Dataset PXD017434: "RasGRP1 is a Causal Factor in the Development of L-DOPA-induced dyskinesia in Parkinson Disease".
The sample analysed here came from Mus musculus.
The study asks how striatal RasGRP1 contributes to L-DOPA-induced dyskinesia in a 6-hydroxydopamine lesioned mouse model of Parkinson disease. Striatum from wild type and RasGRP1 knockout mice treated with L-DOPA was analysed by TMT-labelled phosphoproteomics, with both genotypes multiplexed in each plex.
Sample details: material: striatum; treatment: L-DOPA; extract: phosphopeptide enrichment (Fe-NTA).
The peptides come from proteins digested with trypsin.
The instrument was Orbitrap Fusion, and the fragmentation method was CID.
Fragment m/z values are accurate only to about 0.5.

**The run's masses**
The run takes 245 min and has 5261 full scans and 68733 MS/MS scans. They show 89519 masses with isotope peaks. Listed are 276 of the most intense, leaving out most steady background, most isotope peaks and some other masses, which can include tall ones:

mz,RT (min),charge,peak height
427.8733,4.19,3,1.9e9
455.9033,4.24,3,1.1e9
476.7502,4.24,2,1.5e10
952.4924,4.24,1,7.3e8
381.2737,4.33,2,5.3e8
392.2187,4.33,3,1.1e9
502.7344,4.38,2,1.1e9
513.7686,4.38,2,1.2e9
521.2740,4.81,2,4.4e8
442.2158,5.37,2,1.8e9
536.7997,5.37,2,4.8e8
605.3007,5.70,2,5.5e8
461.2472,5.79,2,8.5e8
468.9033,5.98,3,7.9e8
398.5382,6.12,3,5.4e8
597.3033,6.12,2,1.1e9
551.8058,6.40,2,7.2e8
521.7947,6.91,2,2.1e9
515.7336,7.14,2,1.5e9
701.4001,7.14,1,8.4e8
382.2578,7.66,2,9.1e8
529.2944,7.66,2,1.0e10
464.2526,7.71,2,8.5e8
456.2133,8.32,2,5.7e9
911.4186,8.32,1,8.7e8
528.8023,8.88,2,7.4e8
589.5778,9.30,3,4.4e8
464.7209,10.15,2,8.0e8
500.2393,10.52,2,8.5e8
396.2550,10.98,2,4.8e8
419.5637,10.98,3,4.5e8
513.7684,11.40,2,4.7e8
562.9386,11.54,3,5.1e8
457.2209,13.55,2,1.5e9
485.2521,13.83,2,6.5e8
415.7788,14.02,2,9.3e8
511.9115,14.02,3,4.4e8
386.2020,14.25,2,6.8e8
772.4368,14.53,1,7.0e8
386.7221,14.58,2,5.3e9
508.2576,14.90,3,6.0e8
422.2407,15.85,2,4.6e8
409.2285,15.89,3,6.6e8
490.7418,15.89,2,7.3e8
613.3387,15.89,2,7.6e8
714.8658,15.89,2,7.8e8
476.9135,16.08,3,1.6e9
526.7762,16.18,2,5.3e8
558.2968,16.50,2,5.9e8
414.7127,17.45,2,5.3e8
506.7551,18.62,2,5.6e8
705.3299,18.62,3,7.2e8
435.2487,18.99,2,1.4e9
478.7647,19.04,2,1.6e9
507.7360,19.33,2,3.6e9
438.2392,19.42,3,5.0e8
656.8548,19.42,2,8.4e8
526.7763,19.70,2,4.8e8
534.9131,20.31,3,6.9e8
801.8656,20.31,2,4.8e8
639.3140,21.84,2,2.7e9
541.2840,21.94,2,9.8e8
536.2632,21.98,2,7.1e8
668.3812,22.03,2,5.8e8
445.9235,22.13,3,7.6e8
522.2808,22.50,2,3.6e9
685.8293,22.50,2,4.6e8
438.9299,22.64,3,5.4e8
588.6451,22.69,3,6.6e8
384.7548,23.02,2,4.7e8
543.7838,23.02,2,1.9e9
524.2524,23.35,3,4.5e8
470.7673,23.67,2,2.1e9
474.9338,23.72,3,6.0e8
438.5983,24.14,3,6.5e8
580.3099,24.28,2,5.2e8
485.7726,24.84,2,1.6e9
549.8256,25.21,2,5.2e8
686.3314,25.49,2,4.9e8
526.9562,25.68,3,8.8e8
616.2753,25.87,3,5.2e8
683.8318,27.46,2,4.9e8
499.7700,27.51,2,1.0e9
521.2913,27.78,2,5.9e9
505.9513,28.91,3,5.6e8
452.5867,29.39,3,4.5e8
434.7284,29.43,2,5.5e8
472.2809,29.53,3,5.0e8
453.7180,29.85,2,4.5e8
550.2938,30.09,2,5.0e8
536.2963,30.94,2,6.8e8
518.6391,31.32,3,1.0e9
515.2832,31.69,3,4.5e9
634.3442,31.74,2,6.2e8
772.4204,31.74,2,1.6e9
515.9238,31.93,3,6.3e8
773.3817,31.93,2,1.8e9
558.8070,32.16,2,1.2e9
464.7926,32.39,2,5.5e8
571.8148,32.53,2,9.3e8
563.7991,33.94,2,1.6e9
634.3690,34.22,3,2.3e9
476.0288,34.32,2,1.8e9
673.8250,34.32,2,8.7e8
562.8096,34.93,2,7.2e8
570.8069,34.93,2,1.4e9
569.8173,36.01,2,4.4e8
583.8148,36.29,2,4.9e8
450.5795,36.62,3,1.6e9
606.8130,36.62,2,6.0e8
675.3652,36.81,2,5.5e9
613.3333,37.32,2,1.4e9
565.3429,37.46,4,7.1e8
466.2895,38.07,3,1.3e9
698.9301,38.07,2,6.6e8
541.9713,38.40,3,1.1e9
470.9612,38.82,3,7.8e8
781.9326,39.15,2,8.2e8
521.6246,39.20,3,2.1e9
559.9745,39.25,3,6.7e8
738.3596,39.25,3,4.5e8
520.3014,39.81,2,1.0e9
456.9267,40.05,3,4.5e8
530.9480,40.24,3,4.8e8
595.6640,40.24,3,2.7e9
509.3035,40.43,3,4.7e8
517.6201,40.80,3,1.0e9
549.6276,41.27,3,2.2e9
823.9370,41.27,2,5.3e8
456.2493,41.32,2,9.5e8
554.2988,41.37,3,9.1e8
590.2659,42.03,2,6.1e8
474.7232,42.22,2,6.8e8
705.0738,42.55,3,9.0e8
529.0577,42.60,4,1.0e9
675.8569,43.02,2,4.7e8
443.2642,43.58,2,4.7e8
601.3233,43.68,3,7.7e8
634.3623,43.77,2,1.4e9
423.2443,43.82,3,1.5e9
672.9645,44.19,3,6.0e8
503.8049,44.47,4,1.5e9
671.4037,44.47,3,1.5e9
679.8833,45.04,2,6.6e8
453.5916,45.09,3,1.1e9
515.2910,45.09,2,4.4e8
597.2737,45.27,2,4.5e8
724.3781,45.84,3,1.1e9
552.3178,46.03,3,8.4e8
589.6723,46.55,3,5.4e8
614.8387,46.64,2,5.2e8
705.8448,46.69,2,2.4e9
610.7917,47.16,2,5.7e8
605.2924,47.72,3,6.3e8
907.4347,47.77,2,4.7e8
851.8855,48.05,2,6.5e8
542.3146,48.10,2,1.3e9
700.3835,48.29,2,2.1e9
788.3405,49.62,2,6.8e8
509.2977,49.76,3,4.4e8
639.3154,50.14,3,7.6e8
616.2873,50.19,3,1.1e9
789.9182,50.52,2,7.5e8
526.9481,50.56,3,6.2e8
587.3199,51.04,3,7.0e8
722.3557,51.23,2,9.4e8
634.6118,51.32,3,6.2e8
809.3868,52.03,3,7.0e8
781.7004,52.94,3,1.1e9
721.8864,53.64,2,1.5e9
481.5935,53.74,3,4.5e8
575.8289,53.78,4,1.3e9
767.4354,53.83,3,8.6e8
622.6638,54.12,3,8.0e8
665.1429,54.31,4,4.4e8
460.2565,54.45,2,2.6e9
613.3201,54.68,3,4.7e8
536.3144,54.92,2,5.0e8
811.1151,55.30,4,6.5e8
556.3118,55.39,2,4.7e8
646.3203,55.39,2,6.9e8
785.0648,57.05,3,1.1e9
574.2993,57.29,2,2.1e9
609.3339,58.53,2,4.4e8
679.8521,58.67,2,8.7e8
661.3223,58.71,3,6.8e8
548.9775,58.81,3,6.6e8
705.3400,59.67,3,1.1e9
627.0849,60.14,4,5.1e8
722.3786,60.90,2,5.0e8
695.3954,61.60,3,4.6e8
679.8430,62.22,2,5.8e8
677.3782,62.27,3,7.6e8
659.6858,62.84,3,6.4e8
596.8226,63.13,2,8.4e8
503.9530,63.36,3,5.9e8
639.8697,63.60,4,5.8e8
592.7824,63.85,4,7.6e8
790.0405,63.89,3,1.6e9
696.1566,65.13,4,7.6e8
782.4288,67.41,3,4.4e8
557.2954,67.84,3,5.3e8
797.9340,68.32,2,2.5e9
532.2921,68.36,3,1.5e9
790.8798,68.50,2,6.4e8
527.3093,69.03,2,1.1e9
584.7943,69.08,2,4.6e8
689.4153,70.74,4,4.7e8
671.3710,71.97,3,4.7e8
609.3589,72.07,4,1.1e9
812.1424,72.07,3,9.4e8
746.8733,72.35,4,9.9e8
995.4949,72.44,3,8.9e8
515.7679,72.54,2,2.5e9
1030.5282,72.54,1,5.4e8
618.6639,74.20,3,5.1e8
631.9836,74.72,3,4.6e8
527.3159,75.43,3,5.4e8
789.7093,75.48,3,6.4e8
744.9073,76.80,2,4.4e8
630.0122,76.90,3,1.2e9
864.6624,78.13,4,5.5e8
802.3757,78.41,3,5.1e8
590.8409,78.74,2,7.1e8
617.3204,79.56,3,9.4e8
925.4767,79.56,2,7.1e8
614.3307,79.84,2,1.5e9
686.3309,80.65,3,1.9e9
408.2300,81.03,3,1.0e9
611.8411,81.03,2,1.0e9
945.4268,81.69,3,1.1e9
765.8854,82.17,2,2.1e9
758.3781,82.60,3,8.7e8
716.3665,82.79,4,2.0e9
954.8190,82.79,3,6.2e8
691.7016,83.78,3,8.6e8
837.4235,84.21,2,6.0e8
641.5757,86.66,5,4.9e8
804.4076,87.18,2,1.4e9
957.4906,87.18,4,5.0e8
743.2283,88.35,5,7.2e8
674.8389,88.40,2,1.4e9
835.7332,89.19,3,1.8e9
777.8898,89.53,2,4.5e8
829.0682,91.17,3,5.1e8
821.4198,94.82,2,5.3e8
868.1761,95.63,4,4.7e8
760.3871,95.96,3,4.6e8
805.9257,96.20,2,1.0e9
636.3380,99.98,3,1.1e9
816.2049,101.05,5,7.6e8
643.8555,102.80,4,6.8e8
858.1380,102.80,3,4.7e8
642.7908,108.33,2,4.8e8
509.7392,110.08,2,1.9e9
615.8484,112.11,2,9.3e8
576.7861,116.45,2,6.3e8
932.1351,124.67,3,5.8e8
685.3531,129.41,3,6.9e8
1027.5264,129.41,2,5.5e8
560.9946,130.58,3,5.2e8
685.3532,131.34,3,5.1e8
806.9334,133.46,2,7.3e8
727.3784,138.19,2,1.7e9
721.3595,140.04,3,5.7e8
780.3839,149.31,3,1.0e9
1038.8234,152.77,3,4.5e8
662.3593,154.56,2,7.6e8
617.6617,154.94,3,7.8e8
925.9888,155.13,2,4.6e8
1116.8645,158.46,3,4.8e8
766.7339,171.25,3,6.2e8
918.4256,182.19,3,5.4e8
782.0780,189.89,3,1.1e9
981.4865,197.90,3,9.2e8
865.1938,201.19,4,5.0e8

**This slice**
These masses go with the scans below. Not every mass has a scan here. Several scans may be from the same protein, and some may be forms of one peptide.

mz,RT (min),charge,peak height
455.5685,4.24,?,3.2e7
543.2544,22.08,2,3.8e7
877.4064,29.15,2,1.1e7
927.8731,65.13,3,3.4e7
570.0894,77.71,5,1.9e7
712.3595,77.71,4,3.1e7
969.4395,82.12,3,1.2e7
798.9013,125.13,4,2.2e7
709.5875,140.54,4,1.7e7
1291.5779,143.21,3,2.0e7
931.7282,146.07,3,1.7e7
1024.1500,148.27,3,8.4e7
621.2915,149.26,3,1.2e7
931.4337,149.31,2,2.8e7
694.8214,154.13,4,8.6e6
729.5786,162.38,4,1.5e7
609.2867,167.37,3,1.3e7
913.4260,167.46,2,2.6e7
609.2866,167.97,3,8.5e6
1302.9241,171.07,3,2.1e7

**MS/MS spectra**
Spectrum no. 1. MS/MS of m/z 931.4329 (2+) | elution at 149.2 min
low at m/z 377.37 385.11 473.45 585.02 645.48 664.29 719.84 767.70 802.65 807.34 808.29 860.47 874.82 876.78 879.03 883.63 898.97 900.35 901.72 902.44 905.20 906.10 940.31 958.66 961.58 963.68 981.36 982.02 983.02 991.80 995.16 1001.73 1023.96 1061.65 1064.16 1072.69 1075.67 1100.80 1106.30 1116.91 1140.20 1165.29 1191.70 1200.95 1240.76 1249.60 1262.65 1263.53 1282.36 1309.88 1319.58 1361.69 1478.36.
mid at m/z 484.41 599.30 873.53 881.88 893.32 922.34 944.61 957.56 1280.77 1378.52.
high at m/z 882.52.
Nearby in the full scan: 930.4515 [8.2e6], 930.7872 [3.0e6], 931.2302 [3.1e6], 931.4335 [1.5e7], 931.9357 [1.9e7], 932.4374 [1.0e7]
Top hit: [TMT6plex]-MYS[Phospho]VDGVSDDVPIR
Probability correct: 98%
Also possible: none found
Source protein: NMDA receptor synaptonuclear signaling and neuronal migration factor (Nsmf, Q99NF2)
Marked peaks: 484.41 = y4+ | 599.30 = y5+ | 900.35 = y8+ | 957.56 = y9+ | 1072.69 = y10+ | 905.20 = b5+ | 1263.53 = b9+ | 1378.52 = b10+ | 1240.76 = y12-H3PO4+ | 807.34 = b5-H3PO4+ | 1280.77 = b10-H3PO4+ | 882.52 = parent-H3PO4++ | 958.66 = y9+ isotope

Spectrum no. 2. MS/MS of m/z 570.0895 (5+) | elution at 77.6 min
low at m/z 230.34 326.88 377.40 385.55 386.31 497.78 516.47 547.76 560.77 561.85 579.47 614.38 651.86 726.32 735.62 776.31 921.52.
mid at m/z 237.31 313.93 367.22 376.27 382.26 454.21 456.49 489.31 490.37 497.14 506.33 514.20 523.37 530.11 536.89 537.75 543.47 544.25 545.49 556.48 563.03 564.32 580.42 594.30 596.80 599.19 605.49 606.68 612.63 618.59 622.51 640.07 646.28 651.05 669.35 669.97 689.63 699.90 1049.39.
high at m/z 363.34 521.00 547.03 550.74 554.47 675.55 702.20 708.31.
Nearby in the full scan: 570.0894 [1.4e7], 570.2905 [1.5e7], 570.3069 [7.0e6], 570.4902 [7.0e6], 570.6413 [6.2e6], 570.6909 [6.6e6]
Top hit: [TMT6plex]-HS[Phospho]PTEDDESAK[TMT6plex]AEADVHLK[TMT6plex]
Probability correct: 45%
Also possible: [TMT6plex]-HSPT[Phospho]EDDESAK[TMT6plex]AEADVHLK[TMT6plex] 25%; [TMT6plex]-HSPTEDDES[Phospho]AK[TMT6plex]AEADVHLK[TMT6plex] 25%
Positional isomers that this scan does not fully resolve.
Source protein: Microtubule-associated protein 1B (Map1b, P14873)
Marked peaks for the leading candidate: 376.27 = y1+ | 489.31 = y2+ | 313.93 = y3++ | 363.34 = y4++ | 521.00 = y7++ | 556.48 = y8++ | 514.20 = y10+++ | 367.22 = b1+ | 689.63 = b10++ | 382.26 = b5-H3PO4++ | 497.14 = b7-H3PO4++ | 605.49 = b9-H3PO4++ | 547.03 = b11-H3PO4+++ | 675.55 = b15-H3PO4+++ | 506.33 = a2+ | 550.74 = parent-H3PO4^5 | 377.40 = y1+ isotope | 490.37 = y2+ isotope

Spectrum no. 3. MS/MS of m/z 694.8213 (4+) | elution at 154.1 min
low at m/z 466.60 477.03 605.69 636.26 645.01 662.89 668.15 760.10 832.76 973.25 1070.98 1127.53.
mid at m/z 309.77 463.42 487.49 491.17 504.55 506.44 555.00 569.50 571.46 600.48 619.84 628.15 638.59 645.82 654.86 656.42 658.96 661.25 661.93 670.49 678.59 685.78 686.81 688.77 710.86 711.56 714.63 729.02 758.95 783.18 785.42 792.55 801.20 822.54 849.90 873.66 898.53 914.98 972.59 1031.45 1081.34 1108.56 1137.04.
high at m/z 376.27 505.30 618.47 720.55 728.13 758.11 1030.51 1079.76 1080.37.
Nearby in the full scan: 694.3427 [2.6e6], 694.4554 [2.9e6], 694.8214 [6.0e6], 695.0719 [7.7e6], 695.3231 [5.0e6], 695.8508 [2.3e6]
Top hit: [TMT6plex]-ESVVS[Phospho]GDDRAEEDMDDVLEK[TMT6plex]
Probability correct: 50%
Also possible: [TMT6plex]-ES[Phospho]VVSGDDRAEEDMDDVLEK[TMT6plex] 50%
Positional isomers that this scan does not fully resolve.
Source protein: Microtubule-associated protein 1B (Map1b, P14873)
Marked peaks for the leading candidate: 376.27 = y1+ | 505.30 = y2+ | 618.47 = y3+ | 309.77 = y3++ | 661.93 = y9++ | 628.15 = b9++ | 728.13 = b11++ | 792.55 = b12++ | 849.90 = b13++ | 1030.51 = b16++ | 1079.76 = b17++ | 600.48 = y3-H2O+ | 670.49 = parent-H3PO4++++ | 506.44 = y2+ isotope

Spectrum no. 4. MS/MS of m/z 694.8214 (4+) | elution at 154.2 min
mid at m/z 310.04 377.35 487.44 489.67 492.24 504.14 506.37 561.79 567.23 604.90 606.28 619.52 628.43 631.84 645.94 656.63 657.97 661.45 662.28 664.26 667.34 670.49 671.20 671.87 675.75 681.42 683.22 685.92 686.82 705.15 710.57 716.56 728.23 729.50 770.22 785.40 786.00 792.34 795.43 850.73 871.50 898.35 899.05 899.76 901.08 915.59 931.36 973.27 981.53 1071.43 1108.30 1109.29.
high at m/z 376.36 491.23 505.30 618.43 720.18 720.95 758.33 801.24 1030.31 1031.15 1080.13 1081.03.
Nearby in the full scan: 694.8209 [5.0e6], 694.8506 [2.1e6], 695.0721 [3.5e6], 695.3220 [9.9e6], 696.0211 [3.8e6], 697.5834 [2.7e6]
Top hit: [TMT6plex]-ES[Phospho]VVSGDDRAEEDMDDVLEK[TMT6plex]
Probability correct: 50%
Also possible: [TMT6plex]-ESVVS[Phospho]GDDRAEEDMDDVLEK[TMT6plex] 50%
Positional isomers that this scan does not fully resolve.
Source protein: Microtubule-associated protein 1B (Map1b, P14873)
Marked peaks for the leading candidate: 376.36 = y1+ | 505.30 = y2+ | 618.43 = y3+ | 310.04 = y3++ | 728.23 = b11++ | 792.34 = b12++ | 915.59 = b14++ | 973.27 = b15++ | 1030.31 = b16++ | 1080.13 = b17++ | 981.53 = b16-H3PO4++ | 670.49 = parent-H3PO4++++ | 377.35 = y1+ isotope | 506.37 = y2+ isotope | 619.52 = y3+ isotope

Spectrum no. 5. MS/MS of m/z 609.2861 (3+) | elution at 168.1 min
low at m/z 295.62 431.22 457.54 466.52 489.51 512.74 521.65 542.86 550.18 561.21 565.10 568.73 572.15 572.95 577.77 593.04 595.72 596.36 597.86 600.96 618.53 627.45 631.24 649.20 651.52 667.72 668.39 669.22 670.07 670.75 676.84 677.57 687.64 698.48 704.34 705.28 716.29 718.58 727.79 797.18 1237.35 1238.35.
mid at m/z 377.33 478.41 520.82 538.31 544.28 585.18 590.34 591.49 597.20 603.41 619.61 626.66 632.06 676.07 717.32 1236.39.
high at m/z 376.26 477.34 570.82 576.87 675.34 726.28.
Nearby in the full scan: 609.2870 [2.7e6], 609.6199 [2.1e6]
Top hit: [TMT6plex]-S[Phospho]LMSS[Phospho]PEDLTK[TMT6plex]
Probability correct: 60%
Also possible: [TMT6plex]-SLMS[Phospho]S[Phospho]PEDLTK[TMT6plex] 30%; [TMT6plex]-S[Phospho]LMS[Phospho]SPEDLTK[TMT6plex] 5%
Positional isomers that this scan does not fully resolve.
Source protein: Microtubule-associated protein 1B (Map1b, P14873)
Marked peaks for the leading candidate: 376.26 = y1+ | 477.34 = y2+ | 590.34 = y3+ | 466.52 = y6++ | 561.21 = b7++ | 1236.39 = b8+ | 675.34 = b9++ | 726.28 = b10++ | 544.28 = y8-H3PO4++ | 797.18 = b5-H3PO4+ | 576.87 = parent-H3PO4+++ | 603.41 = parent-H2O+++ | 377.33 = y1+ isotope | 478.41 = y2+ isotope | 1237.35 = b8+ isotope

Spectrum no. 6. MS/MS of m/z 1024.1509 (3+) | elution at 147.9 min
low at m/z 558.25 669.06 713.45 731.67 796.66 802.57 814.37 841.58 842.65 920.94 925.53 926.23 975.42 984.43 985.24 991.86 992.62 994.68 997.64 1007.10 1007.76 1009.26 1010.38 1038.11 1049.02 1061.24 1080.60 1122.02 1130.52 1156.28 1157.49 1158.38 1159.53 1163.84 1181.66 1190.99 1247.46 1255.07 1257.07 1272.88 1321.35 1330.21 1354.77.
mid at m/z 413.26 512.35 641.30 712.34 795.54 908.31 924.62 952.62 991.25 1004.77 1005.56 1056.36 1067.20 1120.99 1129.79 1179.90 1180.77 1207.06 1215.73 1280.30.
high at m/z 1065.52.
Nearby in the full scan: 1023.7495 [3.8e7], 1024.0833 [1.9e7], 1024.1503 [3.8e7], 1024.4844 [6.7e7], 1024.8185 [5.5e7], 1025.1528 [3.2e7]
Top hit: [Acetyl]-ATVVVEATEPEPSGSIGNPAASTS[Phospho]PSLSHR
Probability correct: 40%
Also possible: [Acetyl]-ATVVVEATEPEPSGSIGNPAASTSPSLS[Phospho]HR 30%; [Acetyl]-ATVVVEATEPEPSGSIGNPAASTSPS[Phospho]LSHR 10%; [Acetyl]-ATVVVEATEPEPSGSIGNPAAS[Phospho]TSPSLSHR 5%
Positional isomers that this scan does not fully resolve.
Source protein: Microtubule-associated protein 1B (Map1b, P14873)
Marked peaks for the leading candidate: 1179.90 = y23++ | 1215.73 = y24++ | 413.26 = b4+ | 641.30 = b6+ | 712.34 = b7+ | 1080.60 = y22-H3PO4++ | 924.62 = b9-H2O+ | 713.45 = b7+ isotope | 925.53 = b9-H2O+ isotope

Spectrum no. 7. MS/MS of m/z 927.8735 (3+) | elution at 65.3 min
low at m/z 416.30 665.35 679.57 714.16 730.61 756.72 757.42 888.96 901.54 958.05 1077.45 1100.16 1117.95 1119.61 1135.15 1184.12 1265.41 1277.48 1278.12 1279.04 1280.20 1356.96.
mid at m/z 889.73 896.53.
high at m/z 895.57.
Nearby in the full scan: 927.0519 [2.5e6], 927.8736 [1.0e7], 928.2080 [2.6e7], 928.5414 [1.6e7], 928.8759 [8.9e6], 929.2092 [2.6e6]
Top hit: [TMT6plex]-ADS[Phospho]RESLK[TMT6plex]PATK[TMT6plex]PVASK[TMT6plex]
Probability correct: 55%
Also possible: [TMT6plex]-ADSRES[Phospho]LK[TMT6plex]PATK[TMT6plex]PVASK[TMT6plex] 25%; [TMT6plex]-ADSRESLK[TMT6plex]PAT[Phospho]K[TMT6plex]PVASK[TMT6plex] 5%
Positional isomers that this scan does not fully resolve.
Source protein: Microtubule-associated protein 1B (Map1b, P14873)
Marked peaks for the leading candidate: 1356.96 = y9+ | 895.57 = parent-H3PO4+++

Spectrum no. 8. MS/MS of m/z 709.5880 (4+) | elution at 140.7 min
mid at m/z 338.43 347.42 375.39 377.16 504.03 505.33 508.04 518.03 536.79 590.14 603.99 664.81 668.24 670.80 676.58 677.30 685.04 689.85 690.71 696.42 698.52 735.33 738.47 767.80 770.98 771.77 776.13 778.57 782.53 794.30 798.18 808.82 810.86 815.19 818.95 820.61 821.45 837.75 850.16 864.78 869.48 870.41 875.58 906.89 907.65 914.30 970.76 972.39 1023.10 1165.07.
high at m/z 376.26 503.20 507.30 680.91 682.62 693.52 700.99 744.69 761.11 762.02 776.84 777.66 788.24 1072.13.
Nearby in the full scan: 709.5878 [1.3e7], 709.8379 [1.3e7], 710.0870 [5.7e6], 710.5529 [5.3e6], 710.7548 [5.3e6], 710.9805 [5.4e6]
Top hit: [TMT6plex]-IAELEEERS[Phospho]QGSTSNSDWMK[TMT6plex]
Probability correct: 45%
Also possible: [TMT6plex]-IAELEEERSQGS[Phospho]TSNSDWMK[TMT6plex] 40%; [TMT6plex]-IAELEEERSQGST[Phospho]SNSDWMK[TMT6plex] 10%
Positional isomers that this scan does not fully resolve.
Source protein: Microtubule-associated protein 1B (Map1b, P14873)
Marked peaks for the leading candidate: 376.26 = y1+ | 507.30 = y2+ | 693.52 = y3+ | 347.42 = y3++ | 505.33 = y6++ | 735.33 = y11++ | 818.95 = y12++ | 776.84 = b11++ | 870.41 = b13++ | 1072.13 = b17++ | 1165.07 = b18++ | 770.98 = b12-H3PO4++ | 821.45 = b13-H3PO4++ | 864.78 = b14-H3PO4++ | 1023.10 = b17-H3PO4++ | 377.16 = y1+ isotope

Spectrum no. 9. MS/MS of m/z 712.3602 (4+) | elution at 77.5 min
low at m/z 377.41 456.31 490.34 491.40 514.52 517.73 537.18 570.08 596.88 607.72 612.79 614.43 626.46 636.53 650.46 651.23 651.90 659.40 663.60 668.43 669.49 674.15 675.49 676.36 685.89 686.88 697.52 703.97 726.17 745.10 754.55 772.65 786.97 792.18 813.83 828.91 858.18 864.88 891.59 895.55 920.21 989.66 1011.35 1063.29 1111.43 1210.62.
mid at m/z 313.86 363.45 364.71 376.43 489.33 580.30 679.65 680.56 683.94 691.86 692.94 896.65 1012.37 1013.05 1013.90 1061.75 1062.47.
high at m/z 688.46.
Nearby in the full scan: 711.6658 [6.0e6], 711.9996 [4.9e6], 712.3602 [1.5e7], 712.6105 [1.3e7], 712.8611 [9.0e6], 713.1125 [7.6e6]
Top hit: [TMT6plex]-HSPTEDDES[Phospho]AK[TMT6plex]AEADVHLK[TMT6plex]
Probability correct: 60%
Also possible: [TMT6plex]-HS[Phospho]PTEDDESAK[TMT6plex]AEADVHLK[TMT6plex] 30%
Positional isomers that this scan does not fully resolve.
Source protein: Microtubule-associated protein 1B (Map1b, P14873)
Marked peaks for the leading candidate: 376.43 = y1+ | 489.33 = y2+ | 626.46 = y3+ | 313.86 = y3++ | 363.45 = y4++ | 896.65 = b6+ | 1061.75 = b15++ | 1012.37 = b15-H3PO4++ | 1062.47 = b16-H3PO4++ | 377.41 = y1+ isotope | 490.34 = y2+ isotope

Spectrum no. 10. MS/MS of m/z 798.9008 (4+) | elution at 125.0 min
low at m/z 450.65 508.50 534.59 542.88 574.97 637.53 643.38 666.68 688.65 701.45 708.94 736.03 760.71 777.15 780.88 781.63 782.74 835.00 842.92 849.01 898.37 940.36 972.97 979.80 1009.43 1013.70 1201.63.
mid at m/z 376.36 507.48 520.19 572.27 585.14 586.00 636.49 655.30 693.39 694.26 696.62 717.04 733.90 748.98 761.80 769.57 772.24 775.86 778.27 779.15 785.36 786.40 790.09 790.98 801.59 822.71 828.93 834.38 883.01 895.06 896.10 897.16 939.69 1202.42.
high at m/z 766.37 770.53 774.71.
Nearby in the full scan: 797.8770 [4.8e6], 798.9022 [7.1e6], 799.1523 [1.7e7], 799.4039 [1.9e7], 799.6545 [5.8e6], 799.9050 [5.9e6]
Top hit: [TMT6plex]-K[TMT6plex]IAELEEERSQGS[Phospho]TSNSDWMK[TMT6plex]
Probability correct: 30%
Also possible: [TMT6plex]-K[TMT6plex]IAELEEERSQGSTS[Phospho]NSDWMK[TMT6plex] 30%; [TMT6plex]-K[TMT6plex]IAELEEERSQGST[Phospho]SNSDWMK[TMT6plex] 15%; [TMT6plex]-K[TMT6plex]IAELEEERSQGSTSNS[Phospho]DWMK[TMT6plex] 10%
Positional isomers that this scan does not fully resolve.
Source protein: Microtubule-associated protein 1B (Map1b, P14873)
Marked peaks for the leading candidate: 376.36 = y1+ | 693.39 = y3+ | 1009.43 = y6+ | 1013.70 = b5+ | 636.49 = b7++ | 779.15 = b9++ | 822.71 = b10++ | 834.38 = b18+++ | 766.37 = y11-H2O++ | 1201.63 = b18-H3PO4++ | 507.48 = y2+ or b5++ | 774.71 = parent-H3PO4++++ | 694.26 = y3+ isotope

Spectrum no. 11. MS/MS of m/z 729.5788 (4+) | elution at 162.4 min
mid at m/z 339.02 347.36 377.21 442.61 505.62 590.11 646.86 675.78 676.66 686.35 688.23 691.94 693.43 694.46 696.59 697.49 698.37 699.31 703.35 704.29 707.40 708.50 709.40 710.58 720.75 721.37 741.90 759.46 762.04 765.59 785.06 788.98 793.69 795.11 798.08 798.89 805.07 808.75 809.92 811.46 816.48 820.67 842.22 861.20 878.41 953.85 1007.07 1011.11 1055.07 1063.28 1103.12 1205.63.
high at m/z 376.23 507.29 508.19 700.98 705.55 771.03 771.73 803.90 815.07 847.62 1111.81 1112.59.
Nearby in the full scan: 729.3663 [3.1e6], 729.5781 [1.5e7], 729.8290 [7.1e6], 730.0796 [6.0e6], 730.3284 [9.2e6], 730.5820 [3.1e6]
Top hit: [TMT6plex]-IAELEEERSQGS[Phospho]T[Phospho]SNSDWMK[TMT6plex]
Probability correct: 30%
Also possible: [TMT6plex]-IAELEEERSQGS[Phospho]TS[Phospho]NSDWMK[TMT6plex] 25%; [TMT6plex]-IAELEEERS[Phospho]QGST[Phospho]SNSDWMK[TMT6plex] 15%; [TMT6plex]-IAELEEERS[Phospho]QGS[Phospho]TSNSDWMK[TMT6plex] 10%
Positional isomers that this scan does not fully resolve.
Source protein: Microtubule-associated protein 1B (Map1b, P14873), if the peptide is right
Marked peaks for the leading candidate: 376.23 = y1+ | 507.29 = y2+ | 693.43 = y3+ | 347.36 = y3++ | 815.07 = y11++ | 953.85 = b14++ | 1011.11 = b15++ | 1111.81 = b17++ | 878.41 = y5-NH3+ | 590.11 = y8-H3PO4++ | 771.03 = b12-H3PO4++ | 1063.28 = b17-H3PO4++ | 1103.12 = b17-H2O++ | 705.55 = parent-H3PO4++++ | 377.21 = y1+ isotope | 508.19 = y2+ isotope | 694.46 = y3+ isotope

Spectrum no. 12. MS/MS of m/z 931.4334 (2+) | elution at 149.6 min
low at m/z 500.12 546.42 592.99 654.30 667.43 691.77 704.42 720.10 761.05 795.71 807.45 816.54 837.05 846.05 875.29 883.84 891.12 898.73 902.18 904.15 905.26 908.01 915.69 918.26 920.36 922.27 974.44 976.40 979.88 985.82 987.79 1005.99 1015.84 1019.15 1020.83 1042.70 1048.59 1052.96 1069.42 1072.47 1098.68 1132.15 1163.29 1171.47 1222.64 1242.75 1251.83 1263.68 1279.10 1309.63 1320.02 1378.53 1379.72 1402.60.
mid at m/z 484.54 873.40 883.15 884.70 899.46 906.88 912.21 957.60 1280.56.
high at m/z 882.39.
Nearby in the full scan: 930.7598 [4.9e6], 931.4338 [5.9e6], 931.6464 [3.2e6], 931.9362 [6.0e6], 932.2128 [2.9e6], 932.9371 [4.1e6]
The same precursor as scan 1 and at about the same time. The peaks in common include that scan's b9+, b10+, y4+, y9+ and y10+.
Top hit: [TMT6plex]-MYS[Phospho]VDGVSDDVPIR
Probability correct: 90%
Also possible: none found
Source protein: NMDA receptor synaptonuclear signaling and neuronal migration factor (Nsmf, Q99NF2)
Marked peaks: 484.54 = y4+ | 957.60 = y9+ | 1072.47 = y10+ | 1263.68 = b9+ | 1378.53 = b10+ | 807.45 = b5-H3PO4+ | 1280.56 = b10-H3PO4+ | 882.39 = parent-H3PO4++

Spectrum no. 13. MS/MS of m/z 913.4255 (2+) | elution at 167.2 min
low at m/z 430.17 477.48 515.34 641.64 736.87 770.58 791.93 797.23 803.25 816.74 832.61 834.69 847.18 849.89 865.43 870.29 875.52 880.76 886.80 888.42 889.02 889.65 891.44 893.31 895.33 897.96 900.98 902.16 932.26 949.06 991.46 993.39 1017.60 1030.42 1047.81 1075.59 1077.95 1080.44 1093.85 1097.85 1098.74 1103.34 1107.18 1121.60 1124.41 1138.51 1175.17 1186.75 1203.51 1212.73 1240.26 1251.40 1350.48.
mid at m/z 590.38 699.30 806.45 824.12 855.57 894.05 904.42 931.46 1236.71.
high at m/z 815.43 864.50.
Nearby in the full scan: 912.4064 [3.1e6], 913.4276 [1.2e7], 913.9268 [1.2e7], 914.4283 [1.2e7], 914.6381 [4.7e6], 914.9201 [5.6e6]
Top hit: [TMT6plex]-SLMS[Phospho]S[Phospho]PEDLTK[TMT6plex]
Probability correct: 85%
Also possible: [TMT6plex]-S[Phospho]LMSS[Phospho]PEDLTK[TMT6plex] 10%
Positional isomers that this scan does not fully resolve.
Source protein: Microtubule-associated protein 1B (Map1b, P14873)
Marked peaks for the leading candidate: 477.48 = y2+ | 590.38 = y3+ | 931.46 = y6+ | 430.17 = b2+ | 895.33 = b5+ | 797.23 = b5-H3PO4+ | 1138.51 = b8-H3PO4+ | 1251.40 = b9-H3PO4+ | 864.50 = parent-H3PO4++ | 904.42 = parent-H2O++

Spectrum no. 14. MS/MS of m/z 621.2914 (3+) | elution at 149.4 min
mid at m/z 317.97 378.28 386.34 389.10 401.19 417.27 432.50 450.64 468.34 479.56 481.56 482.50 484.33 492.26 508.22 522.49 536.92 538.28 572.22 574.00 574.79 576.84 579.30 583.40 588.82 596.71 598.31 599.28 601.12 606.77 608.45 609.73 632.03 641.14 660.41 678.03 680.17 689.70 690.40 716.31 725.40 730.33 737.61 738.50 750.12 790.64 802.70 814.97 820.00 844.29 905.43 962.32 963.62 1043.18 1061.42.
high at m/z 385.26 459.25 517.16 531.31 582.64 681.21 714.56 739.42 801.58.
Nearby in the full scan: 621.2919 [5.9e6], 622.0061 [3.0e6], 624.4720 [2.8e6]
Same neutral mass as scan 1, at another charge and at about the same time. Recurring here: scan 1's b5+, y4+ and y5+.
Top hit: [TMT6plex]-MYS[Phospho]VDGVSDDVPIR
Probability correct: 85%
Also possible: [TMT6plex]-MY[Phospho]SVDGVSDDVPIR 15%
Positional isomers that this scan does not fully resolve.
Source protein: NMDA receptor synaptonuclear signaling and neuronal migration factor (Nsmf, Q99NF2)
Marked peaks for the leading candidate: 385.26 = y3+ | 484.33 = y4+ | 599.28 = y5+ | 714.56 = y6+ | 801.58 = y7+ | 401.19 = y7++ | 479.56 = y9++ | 536.92 = y10++ | 905.43 = b5+ | 962.32 = b6+ | 1061.42 = b7+ | 531.31 = b7++ | 574.79 = b8++ | 739.42 = b11++ | 844.29 = b13++ | 482.50 = b7-H3PO4++ | 730.33 = b11-H2O++ | 588.82 = parent-H3PO4+++ | 386.34 = y3+ isotope | 802.70 = y7+ isotope

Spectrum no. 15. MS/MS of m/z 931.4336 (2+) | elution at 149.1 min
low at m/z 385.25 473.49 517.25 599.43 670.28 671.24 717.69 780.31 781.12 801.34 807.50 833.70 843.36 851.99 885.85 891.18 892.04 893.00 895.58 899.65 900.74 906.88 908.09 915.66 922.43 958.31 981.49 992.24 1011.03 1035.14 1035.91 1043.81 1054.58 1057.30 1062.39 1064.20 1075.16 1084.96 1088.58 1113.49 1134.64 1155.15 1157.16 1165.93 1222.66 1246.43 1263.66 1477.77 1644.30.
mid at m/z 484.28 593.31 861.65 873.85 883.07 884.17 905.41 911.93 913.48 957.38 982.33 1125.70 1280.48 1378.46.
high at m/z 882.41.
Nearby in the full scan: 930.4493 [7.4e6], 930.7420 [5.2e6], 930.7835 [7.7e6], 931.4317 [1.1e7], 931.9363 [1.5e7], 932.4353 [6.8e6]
Same neutral mass as scan 14, at another charge and at about the same time. The peaks in common include that scan's b5+, y3+, y4+, y5+ and y7+.
Top hit: [TMT6plex]-MYS[Phospho]VDGVSDDVPIR
Probability correct: 98%
Also possible: none found
Source protein: NMDA receptor synaptonuclear signaling and neuronal migration factor (Nsmf, Q99NF2)
Marked peaks: 385.25 = y3+ | 484.28 = y4+ | 599.43 = y5+ | 801.34 = y7+ | 957.38 = y9+ | 905.41 = b5+ | 1263.66 = b9+ | 1378.46 = b10+ | 1477.77 = b11+ | 1054.58 = y10-H2O+ | 593.31 = b3-H3PO4+ | 807.50 = b5-H3PO4+ | 1280.48 = b10-H3PO4+ | 882.41 = parent-H3PO4++ | 922.43 = parent-H2O++ | 958.31 = y9+ isotope

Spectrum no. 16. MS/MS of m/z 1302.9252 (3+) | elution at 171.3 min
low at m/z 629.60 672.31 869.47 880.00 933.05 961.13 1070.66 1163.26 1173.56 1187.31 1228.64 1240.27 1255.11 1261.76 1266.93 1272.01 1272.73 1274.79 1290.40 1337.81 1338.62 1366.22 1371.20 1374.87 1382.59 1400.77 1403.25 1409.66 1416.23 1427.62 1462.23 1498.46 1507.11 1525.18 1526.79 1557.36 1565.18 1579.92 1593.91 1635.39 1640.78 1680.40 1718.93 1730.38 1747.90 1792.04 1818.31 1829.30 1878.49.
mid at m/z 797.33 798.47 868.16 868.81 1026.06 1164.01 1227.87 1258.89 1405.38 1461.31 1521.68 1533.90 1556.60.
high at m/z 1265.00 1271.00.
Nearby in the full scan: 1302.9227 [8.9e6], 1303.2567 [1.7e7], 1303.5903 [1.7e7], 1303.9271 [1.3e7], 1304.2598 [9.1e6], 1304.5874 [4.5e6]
Top hit: [TMT6plex]-QGVDDIEK[TMT6plex]FEDEGAGFEESS[Phospho]ETGDYEEK[TMT6plex]
Probability correct: 45%
Also possible: [TMT6plex]-QGVDDIEK[TMT6plex]FEDEGAGFEES[Phospho]SETGDYEEK[TMT6plex] 35%; [TMT6plex]-QGVDDIEK[TMT6plex]FEDEGAGFEESSET[Phospho]GDYEEK[TMT6plex] 10%
Positional isomers that this scan does not fully resolve.
Source protein: Microtubule-associated protein 1B (Map1b, P14873)
Marked peaks for the leading candidate: 797.33 = y4+ | 1070.66 = y7+ | 1461.31 = y21++ | 868.16 = b11++ | 1163.26 = b17++ | 798.47 = y4+ isotope

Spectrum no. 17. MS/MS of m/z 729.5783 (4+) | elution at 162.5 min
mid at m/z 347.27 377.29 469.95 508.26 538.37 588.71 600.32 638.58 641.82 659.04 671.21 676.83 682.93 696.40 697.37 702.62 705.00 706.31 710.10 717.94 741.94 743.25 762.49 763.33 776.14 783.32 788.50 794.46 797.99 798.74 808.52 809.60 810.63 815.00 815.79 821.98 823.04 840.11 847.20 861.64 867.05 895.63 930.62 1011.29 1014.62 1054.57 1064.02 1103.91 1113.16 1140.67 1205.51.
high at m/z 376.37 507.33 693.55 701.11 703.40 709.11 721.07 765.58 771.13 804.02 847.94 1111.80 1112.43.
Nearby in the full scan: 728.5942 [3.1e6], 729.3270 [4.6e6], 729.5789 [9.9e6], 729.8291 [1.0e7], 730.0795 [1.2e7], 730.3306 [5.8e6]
Top hit: [TMT6plex]-IAELEEERSQGS[Phospho]TS[Phospho]NSDWMK[TMT6plex]
Probability correct: 25%
Also possible: [TMT6plex]-IAELEEERS[Phospho]QGS[Phospho]TSNSDWMK[TMT6plex] 15%; [TMT6plex]-IAELEEERS[Phospho]QGSTS[Phospho]NSDWMK[TMT6plex] 15%; [TMT6plex]-IAELEEERSQGS[Phospho]T[Phospho]SNSDWMK[TMT6plex] 10%
Positional isomers that this scan does not fully resolve.
Source protein: Microtubule-associated protein 1B (Map1b, P14873), if the peptide is right
Marked peaks for the leading candidate: 376.37 = y1+ | 507.33 = y2+ | 693.55 = y3+ | 347.27 = y3++ | 808.52 = y4+ | 895.63 = y5+ | 1011.29 = b15++ | 1054.57 = b16++ | 1112.43 = b17++ | 702.62 = y10-H3PO4++ | 638.58 = b4-H2O+ | 771.13 = b12-H3PO4++ | 861.64 = b13-H2O++ | 377.29 = y1+ isotope | 508.26 = y2+ isotope

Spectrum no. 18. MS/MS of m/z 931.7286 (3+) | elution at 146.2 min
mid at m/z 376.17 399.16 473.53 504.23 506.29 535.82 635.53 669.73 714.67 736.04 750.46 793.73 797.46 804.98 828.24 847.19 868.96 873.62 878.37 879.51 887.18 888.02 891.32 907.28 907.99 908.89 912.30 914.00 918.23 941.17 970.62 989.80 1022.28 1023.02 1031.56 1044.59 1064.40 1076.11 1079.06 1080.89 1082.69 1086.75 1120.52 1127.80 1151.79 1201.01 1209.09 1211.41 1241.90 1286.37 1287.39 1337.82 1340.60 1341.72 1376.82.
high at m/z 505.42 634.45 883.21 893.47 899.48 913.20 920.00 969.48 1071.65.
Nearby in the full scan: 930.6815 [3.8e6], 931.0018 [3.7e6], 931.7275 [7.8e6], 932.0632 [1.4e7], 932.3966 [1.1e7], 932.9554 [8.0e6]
Top hit: [TMT6plex]-FEDEGAGFEES[Phospho]SETGDYEEK[TMT6plex]
Probability correct: 50%
Also possible: [TMT6plex]-FEDEGAGFEESS[Phospho]ETGDYEEK[TMT6plex] 40%; [TMT6plex]-FEDEGAGFEESSET[Phospho]GDYEEK[TMT6plex] 10%
Positional isomers that this scan does not fully resolve.
Source protein: Microtubule-associated protein 1B (Map1b, P14873)
Marked peaks for the leading candidate: 376.17 = y1+ | 505.42 = y2+ | 634.45 = y3+ | 797.46 = y4+ | 912.30 = y5+ | 969.48 = y6+ | 535.82 = y7++ | 1286.37 = y9+ | 1022.28 = y16++ | 1209.09 = y19++ | 750.46 = b4+ | 878.37 = b6+ | 1082.69 = b8+ | 1211.41 = b9+ | 1340.60 = b10+ | 913.20 = b14++ | 1080.89 = b17++ | 1031.56 = b17-H3PO4++ | 1071.65 = b17-H2O++ | 899.48 = parent-H3PO4+++ | 635.53 = y3+ isotope | 879.51 = b6+ isotope | 970.62 = y6+ isotope | 1287.39 = y9+ isotope | 1341.72 = b10+ isotope

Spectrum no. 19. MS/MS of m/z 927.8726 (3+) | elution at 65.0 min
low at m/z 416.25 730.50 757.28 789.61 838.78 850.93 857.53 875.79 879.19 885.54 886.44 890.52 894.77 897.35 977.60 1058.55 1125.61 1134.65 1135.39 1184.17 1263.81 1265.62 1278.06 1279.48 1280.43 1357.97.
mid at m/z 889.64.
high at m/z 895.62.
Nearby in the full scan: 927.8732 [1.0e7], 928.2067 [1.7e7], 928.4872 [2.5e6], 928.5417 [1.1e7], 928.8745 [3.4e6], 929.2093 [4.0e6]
Top hit: [TMT6plex]-ADSRESLK[TMT6plex]PAT[Phospho]K[TMT6plex]PVASK[TMT6plex]
Probability correct: 30%
Also possible: [TMT6plex]-ADS[Phospho]RESLK[TMT6plex]PATK[TMT6plex]PVASK[TMT6plex] 30%; [TMT6plex]-ADSRES[Phospho]LK[TMT6plex]PATK[TMT6plex]PVASK[TMT6plex] 30%
Positional isomers that this scan does not fully resolve.
Source protein: Microtubule-associated protein 1B (Map1b, P14873)
Marked peaks for the leading candidate: 730.50 = y5+ | 1184.17 = y15++ | 416.25 = b2+ | 977.60 = b12-H3PO4++ | 895.62 = parent-H3PO4+++

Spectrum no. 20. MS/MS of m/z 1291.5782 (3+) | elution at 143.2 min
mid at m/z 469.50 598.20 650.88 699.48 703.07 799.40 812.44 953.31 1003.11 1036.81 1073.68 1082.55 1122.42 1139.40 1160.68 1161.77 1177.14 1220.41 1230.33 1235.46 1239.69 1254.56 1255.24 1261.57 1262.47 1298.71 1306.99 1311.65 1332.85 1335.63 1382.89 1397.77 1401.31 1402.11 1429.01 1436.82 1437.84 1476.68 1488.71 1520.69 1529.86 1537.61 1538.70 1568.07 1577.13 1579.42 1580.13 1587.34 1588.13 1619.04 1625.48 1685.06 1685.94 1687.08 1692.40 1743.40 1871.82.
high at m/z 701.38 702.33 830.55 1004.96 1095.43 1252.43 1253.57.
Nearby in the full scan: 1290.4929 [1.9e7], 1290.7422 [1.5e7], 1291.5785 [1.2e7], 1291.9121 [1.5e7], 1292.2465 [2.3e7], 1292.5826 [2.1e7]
Top hit: [TMT6plex]-GSAES[Phospho]PDEGITTTEGEGEC[Carbamidomethyl]EQTPEELEPVEK[TMT6plex]
Probability correct: 75%
Also possible: [TMT6plex]-GS[Phospho]AESPDEGITTTEGEGEC[Carbamidomethyl]EQTPEELEPVEK[TMT6plex] 10%
Positional isomers that this scan does not fully resolve.
Source protein: Microtubule-associated protein 1B (Map1b, P14873)
Marked peaks for the leading candidate: 701.38 = y4+ | 830.55 = y5+ | 1298.71 = y9+ | 1095.43 = y17++ | 953.31 = b7+ | 1082.55 = b8+ | 1139.40 = b9+ | 1252.43 = b10+ | 1401.31 = b24++ | 1685.06 = b29++ | 812.44 = y5-H2O+ | 1335.63 = b11-H2O+ | 1537.61 = b27-H3PO4++ or b13-H2O+ | 702.33 = y4+ isotope

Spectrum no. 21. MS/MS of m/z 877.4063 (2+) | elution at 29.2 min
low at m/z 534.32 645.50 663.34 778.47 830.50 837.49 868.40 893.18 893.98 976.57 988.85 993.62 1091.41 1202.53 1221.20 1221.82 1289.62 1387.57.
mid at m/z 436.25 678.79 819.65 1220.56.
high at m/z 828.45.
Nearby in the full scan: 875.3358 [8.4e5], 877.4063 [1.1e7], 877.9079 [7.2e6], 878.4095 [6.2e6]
Top hit: [TMT6plex]-HS[Phospho]PTEDDESAK[TMT6plex]
Probability correct: 98%
Also possible: none found
Source protein: Microtubule-associated protein 1B (Map1b, P14873)
Marked peaks: 663.34 = y4+ | 778.47 = y5+ | 1091.41 = b7+ | 1289.62 = y10-H3PO4+ | 436.25 = b2-H3PO4+ | 993.62 = b7-H3PO4+ | 1220.56 = y9+ or b8+ | 828.45 = parent-H3PO4++ | 868.40 = parent-H2O++

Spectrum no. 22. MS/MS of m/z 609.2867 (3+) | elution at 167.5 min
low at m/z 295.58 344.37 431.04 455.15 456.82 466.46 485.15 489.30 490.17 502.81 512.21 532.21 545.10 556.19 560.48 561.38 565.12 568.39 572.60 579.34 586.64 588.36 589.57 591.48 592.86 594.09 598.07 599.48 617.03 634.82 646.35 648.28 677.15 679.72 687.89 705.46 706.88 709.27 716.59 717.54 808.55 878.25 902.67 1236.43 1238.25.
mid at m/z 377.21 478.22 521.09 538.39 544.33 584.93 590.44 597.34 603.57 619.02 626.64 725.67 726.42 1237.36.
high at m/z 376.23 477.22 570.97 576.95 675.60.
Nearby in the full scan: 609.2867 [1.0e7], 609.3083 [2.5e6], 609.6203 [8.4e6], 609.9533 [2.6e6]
Top hit: [TMT6plex]-SLMS[Phospho]S[Phospho]PEDLTK[TMT6plex]
Probability correct: 55%
Also possible: [TMT6plex]-S[Phospho]LMSS[Phospho]PEDLTK[TMT6plex] 30%; [TMT6plex]-S[Phospho]LMS[Phospho]SPEDLTK[TMT6plex] 10%
Positional isomers that this scan does not fully resolve.
Source protein: Microtubule-associated protein 1B (Map1b, P14873)
Marked peaks for the leading candidate: 376.23 = y1+ | 477.22 = y2+ | 590.44 = y3+ | 705.46 = y4+ | 561.38 = b3+ | 1236.43 = b8+ | 619.02 = b8++ | 675.60 = b9++ | 725.67 = b10++ | 544.33 = b3-NH3+ | 512.21 = b7-H3PO4++ | 626.64 = b9-H3PO4++ | 576.95 = parent-H3PO4+++ | 603.57 = parent-H2O+++ | 377.21 = y1+ isotope | 478.22 = y2+ isotope

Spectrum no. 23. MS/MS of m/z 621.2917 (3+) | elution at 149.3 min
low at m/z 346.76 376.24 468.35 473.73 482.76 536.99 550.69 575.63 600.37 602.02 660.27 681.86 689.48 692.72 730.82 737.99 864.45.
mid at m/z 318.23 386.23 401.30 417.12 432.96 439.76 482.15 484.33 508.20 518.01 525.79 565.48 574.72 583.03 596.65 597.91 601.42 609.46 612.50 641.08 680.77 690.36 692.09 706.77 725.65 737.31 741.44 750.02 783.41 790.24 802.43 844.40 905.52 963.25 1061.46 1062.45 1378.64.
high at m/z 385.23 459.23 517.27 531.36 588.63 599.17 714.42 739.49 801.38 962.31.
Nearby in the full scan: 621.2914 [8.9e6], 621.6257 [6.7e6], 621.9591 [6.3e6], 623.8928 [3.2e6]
Same neutral mass as scan 15, in a different charge state and at about the same time. The peaks in common include scan 15's b10+, y3+, y4+ and y7+.
Top hit: [TMT6plex]-MYS[Phospho]VDGVSDDVPIR
Probability correct: 99%
Also possible: none found
Source protein: NMDA receptor synaptonuclear signaling and neuronal migration factor (Nsmf, Q99NF2)
Marked peaks: 385.23 = y3+ | 484.33 = y4+ | 714.42 = y6+ | 801.38 = y7+ | 401.30 = y7++ | 536.99 = y10++ | 790.24 = b4+ | 962.31 = b6+ | 1061.46 = b7+ | 531.36 = b7++ | 574.72 = b8++ | 1378.64 = b10+ | 739.49 = b11++ | 844.40 = b13++ | 783.41 = y7-H2O+ | 864.45 = b6-H3PO4+ | 525.79 = b8-H3PO4++ | 680.77 = b10-H2O++ | 482.15 = b7-H3PO4++ or b6++ | 588.63 = parent-H3PO4+++ | 386.23 = y3+ isotope | 802.43 = y7+ isotope | 963.25 = b6+ isotope | 1062.45 = b7+ isotope

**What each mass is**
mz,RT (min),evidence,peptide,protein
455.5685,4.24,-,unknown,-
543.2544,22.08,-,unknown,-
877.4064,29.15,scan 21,[TMT6plex]-HS[Phospho]PTEDDESAK[TMT6plex],Map1b
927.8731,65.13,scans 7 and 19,[TMT6plex]-ADS[Phospho]RESLK[TMT6plex]PATK[TMT6plex]PVASK[TMT6plex] (site uncertain),Map1b
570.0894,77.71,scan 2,[TMT6plex]-HS[Phospho]PTEDDESAK[TMT6plex]AEADVHLK[TMT6plex] (site uncertain),Map1b
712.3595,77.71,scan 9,[TMT6plex]-HSPTEDDES[Phospho]AK[TMT6plex]AEADVHLK[TMT6plex] (site uncertain),Map1b
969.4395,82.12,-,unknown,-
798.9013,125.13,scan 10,[TMT6plex]-K[TMT6plex]IAELEEERSQGS[Phospho]TSNSDWMK[TMT6plex] (site uncertain),Map1b
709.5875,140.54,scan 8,[TMT6plex]-IAELEEERS[Phospho]QGSTSNSDWMK[TMT6plex] (site uncertain),Map1b
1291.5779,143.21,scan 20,[TMT6plex]-GSAES[Phospho]PDEGITTTEGEGEC[Carbamidomethyl]EQTPEELEPVEK[TMT6plex] (site uncertain),Map1b
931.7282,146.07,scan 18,[TMT6plex]-FEDEGAGFEES[Phospho]SETGDYEEK[TMT6plex] (site uncertain),Map1b
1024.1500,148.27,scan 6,[Acetyl]-ATVVVEATEPEPSGSIGNPAASTS[Phospho]PSLSHR (site uncertain),Map1b
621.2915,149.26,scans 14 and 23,[TMT6plex]-MYS[Phospho]VDGVSDDVPIR,Nsmf
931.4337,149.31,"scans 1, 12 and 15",[TMT6plex]-MYS[Phospho]VDGVSDDVPIR,Nsmf
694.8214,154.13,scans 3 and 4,[TMT6plex]-ESVVS[Phospho]GDDRAEEDMDDVLEK[TMT6plex] (site uncertain),Map1b
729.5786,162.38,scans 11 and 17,[TMT6plex]-IAELEEERSQGS[Phospho]T[Phospho]SNSDWMK[TMT6plex] (only a guess),"Map1b, if the peptide is right"
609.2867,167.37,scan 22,[TMT6plex]-SLMS[Phospho]S[Phospho]PEDLTK[TMT6plex] (site uncertain),Map1b
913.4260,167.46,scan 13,[TMT6plex]-SLMS[Phospho]S[Phospho]PEDLTK[TMT6plex] (site uncertain),Map1b
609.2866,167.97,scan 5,[TMT6plex]-S[Phospho]LMSS[Phospho]PEDLTK[TMT6plex] (site uncertain),Map1b
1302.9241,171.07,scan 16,[TMT6plex]-QGVDDIEK[TMT6plex]FEDEGAGFEESS[Phospho]ETGDYEEK[TMT6plex] (site uncertain),Map1b

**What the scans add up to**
- Scans 2, 3, 4, 5, 6, 7, 8, 9, 10, 13, 16, 18, 19, 20, 21 and 22: 11 peptides of Microtubule-associated protein 1B (Map1b, P14873). These scans cover residues 2-31, 327-347, 539-555, 825-835, 884-942, 966-984 and 988-1007 of its 2464 residues. Scans 11 and 17 may belong here too.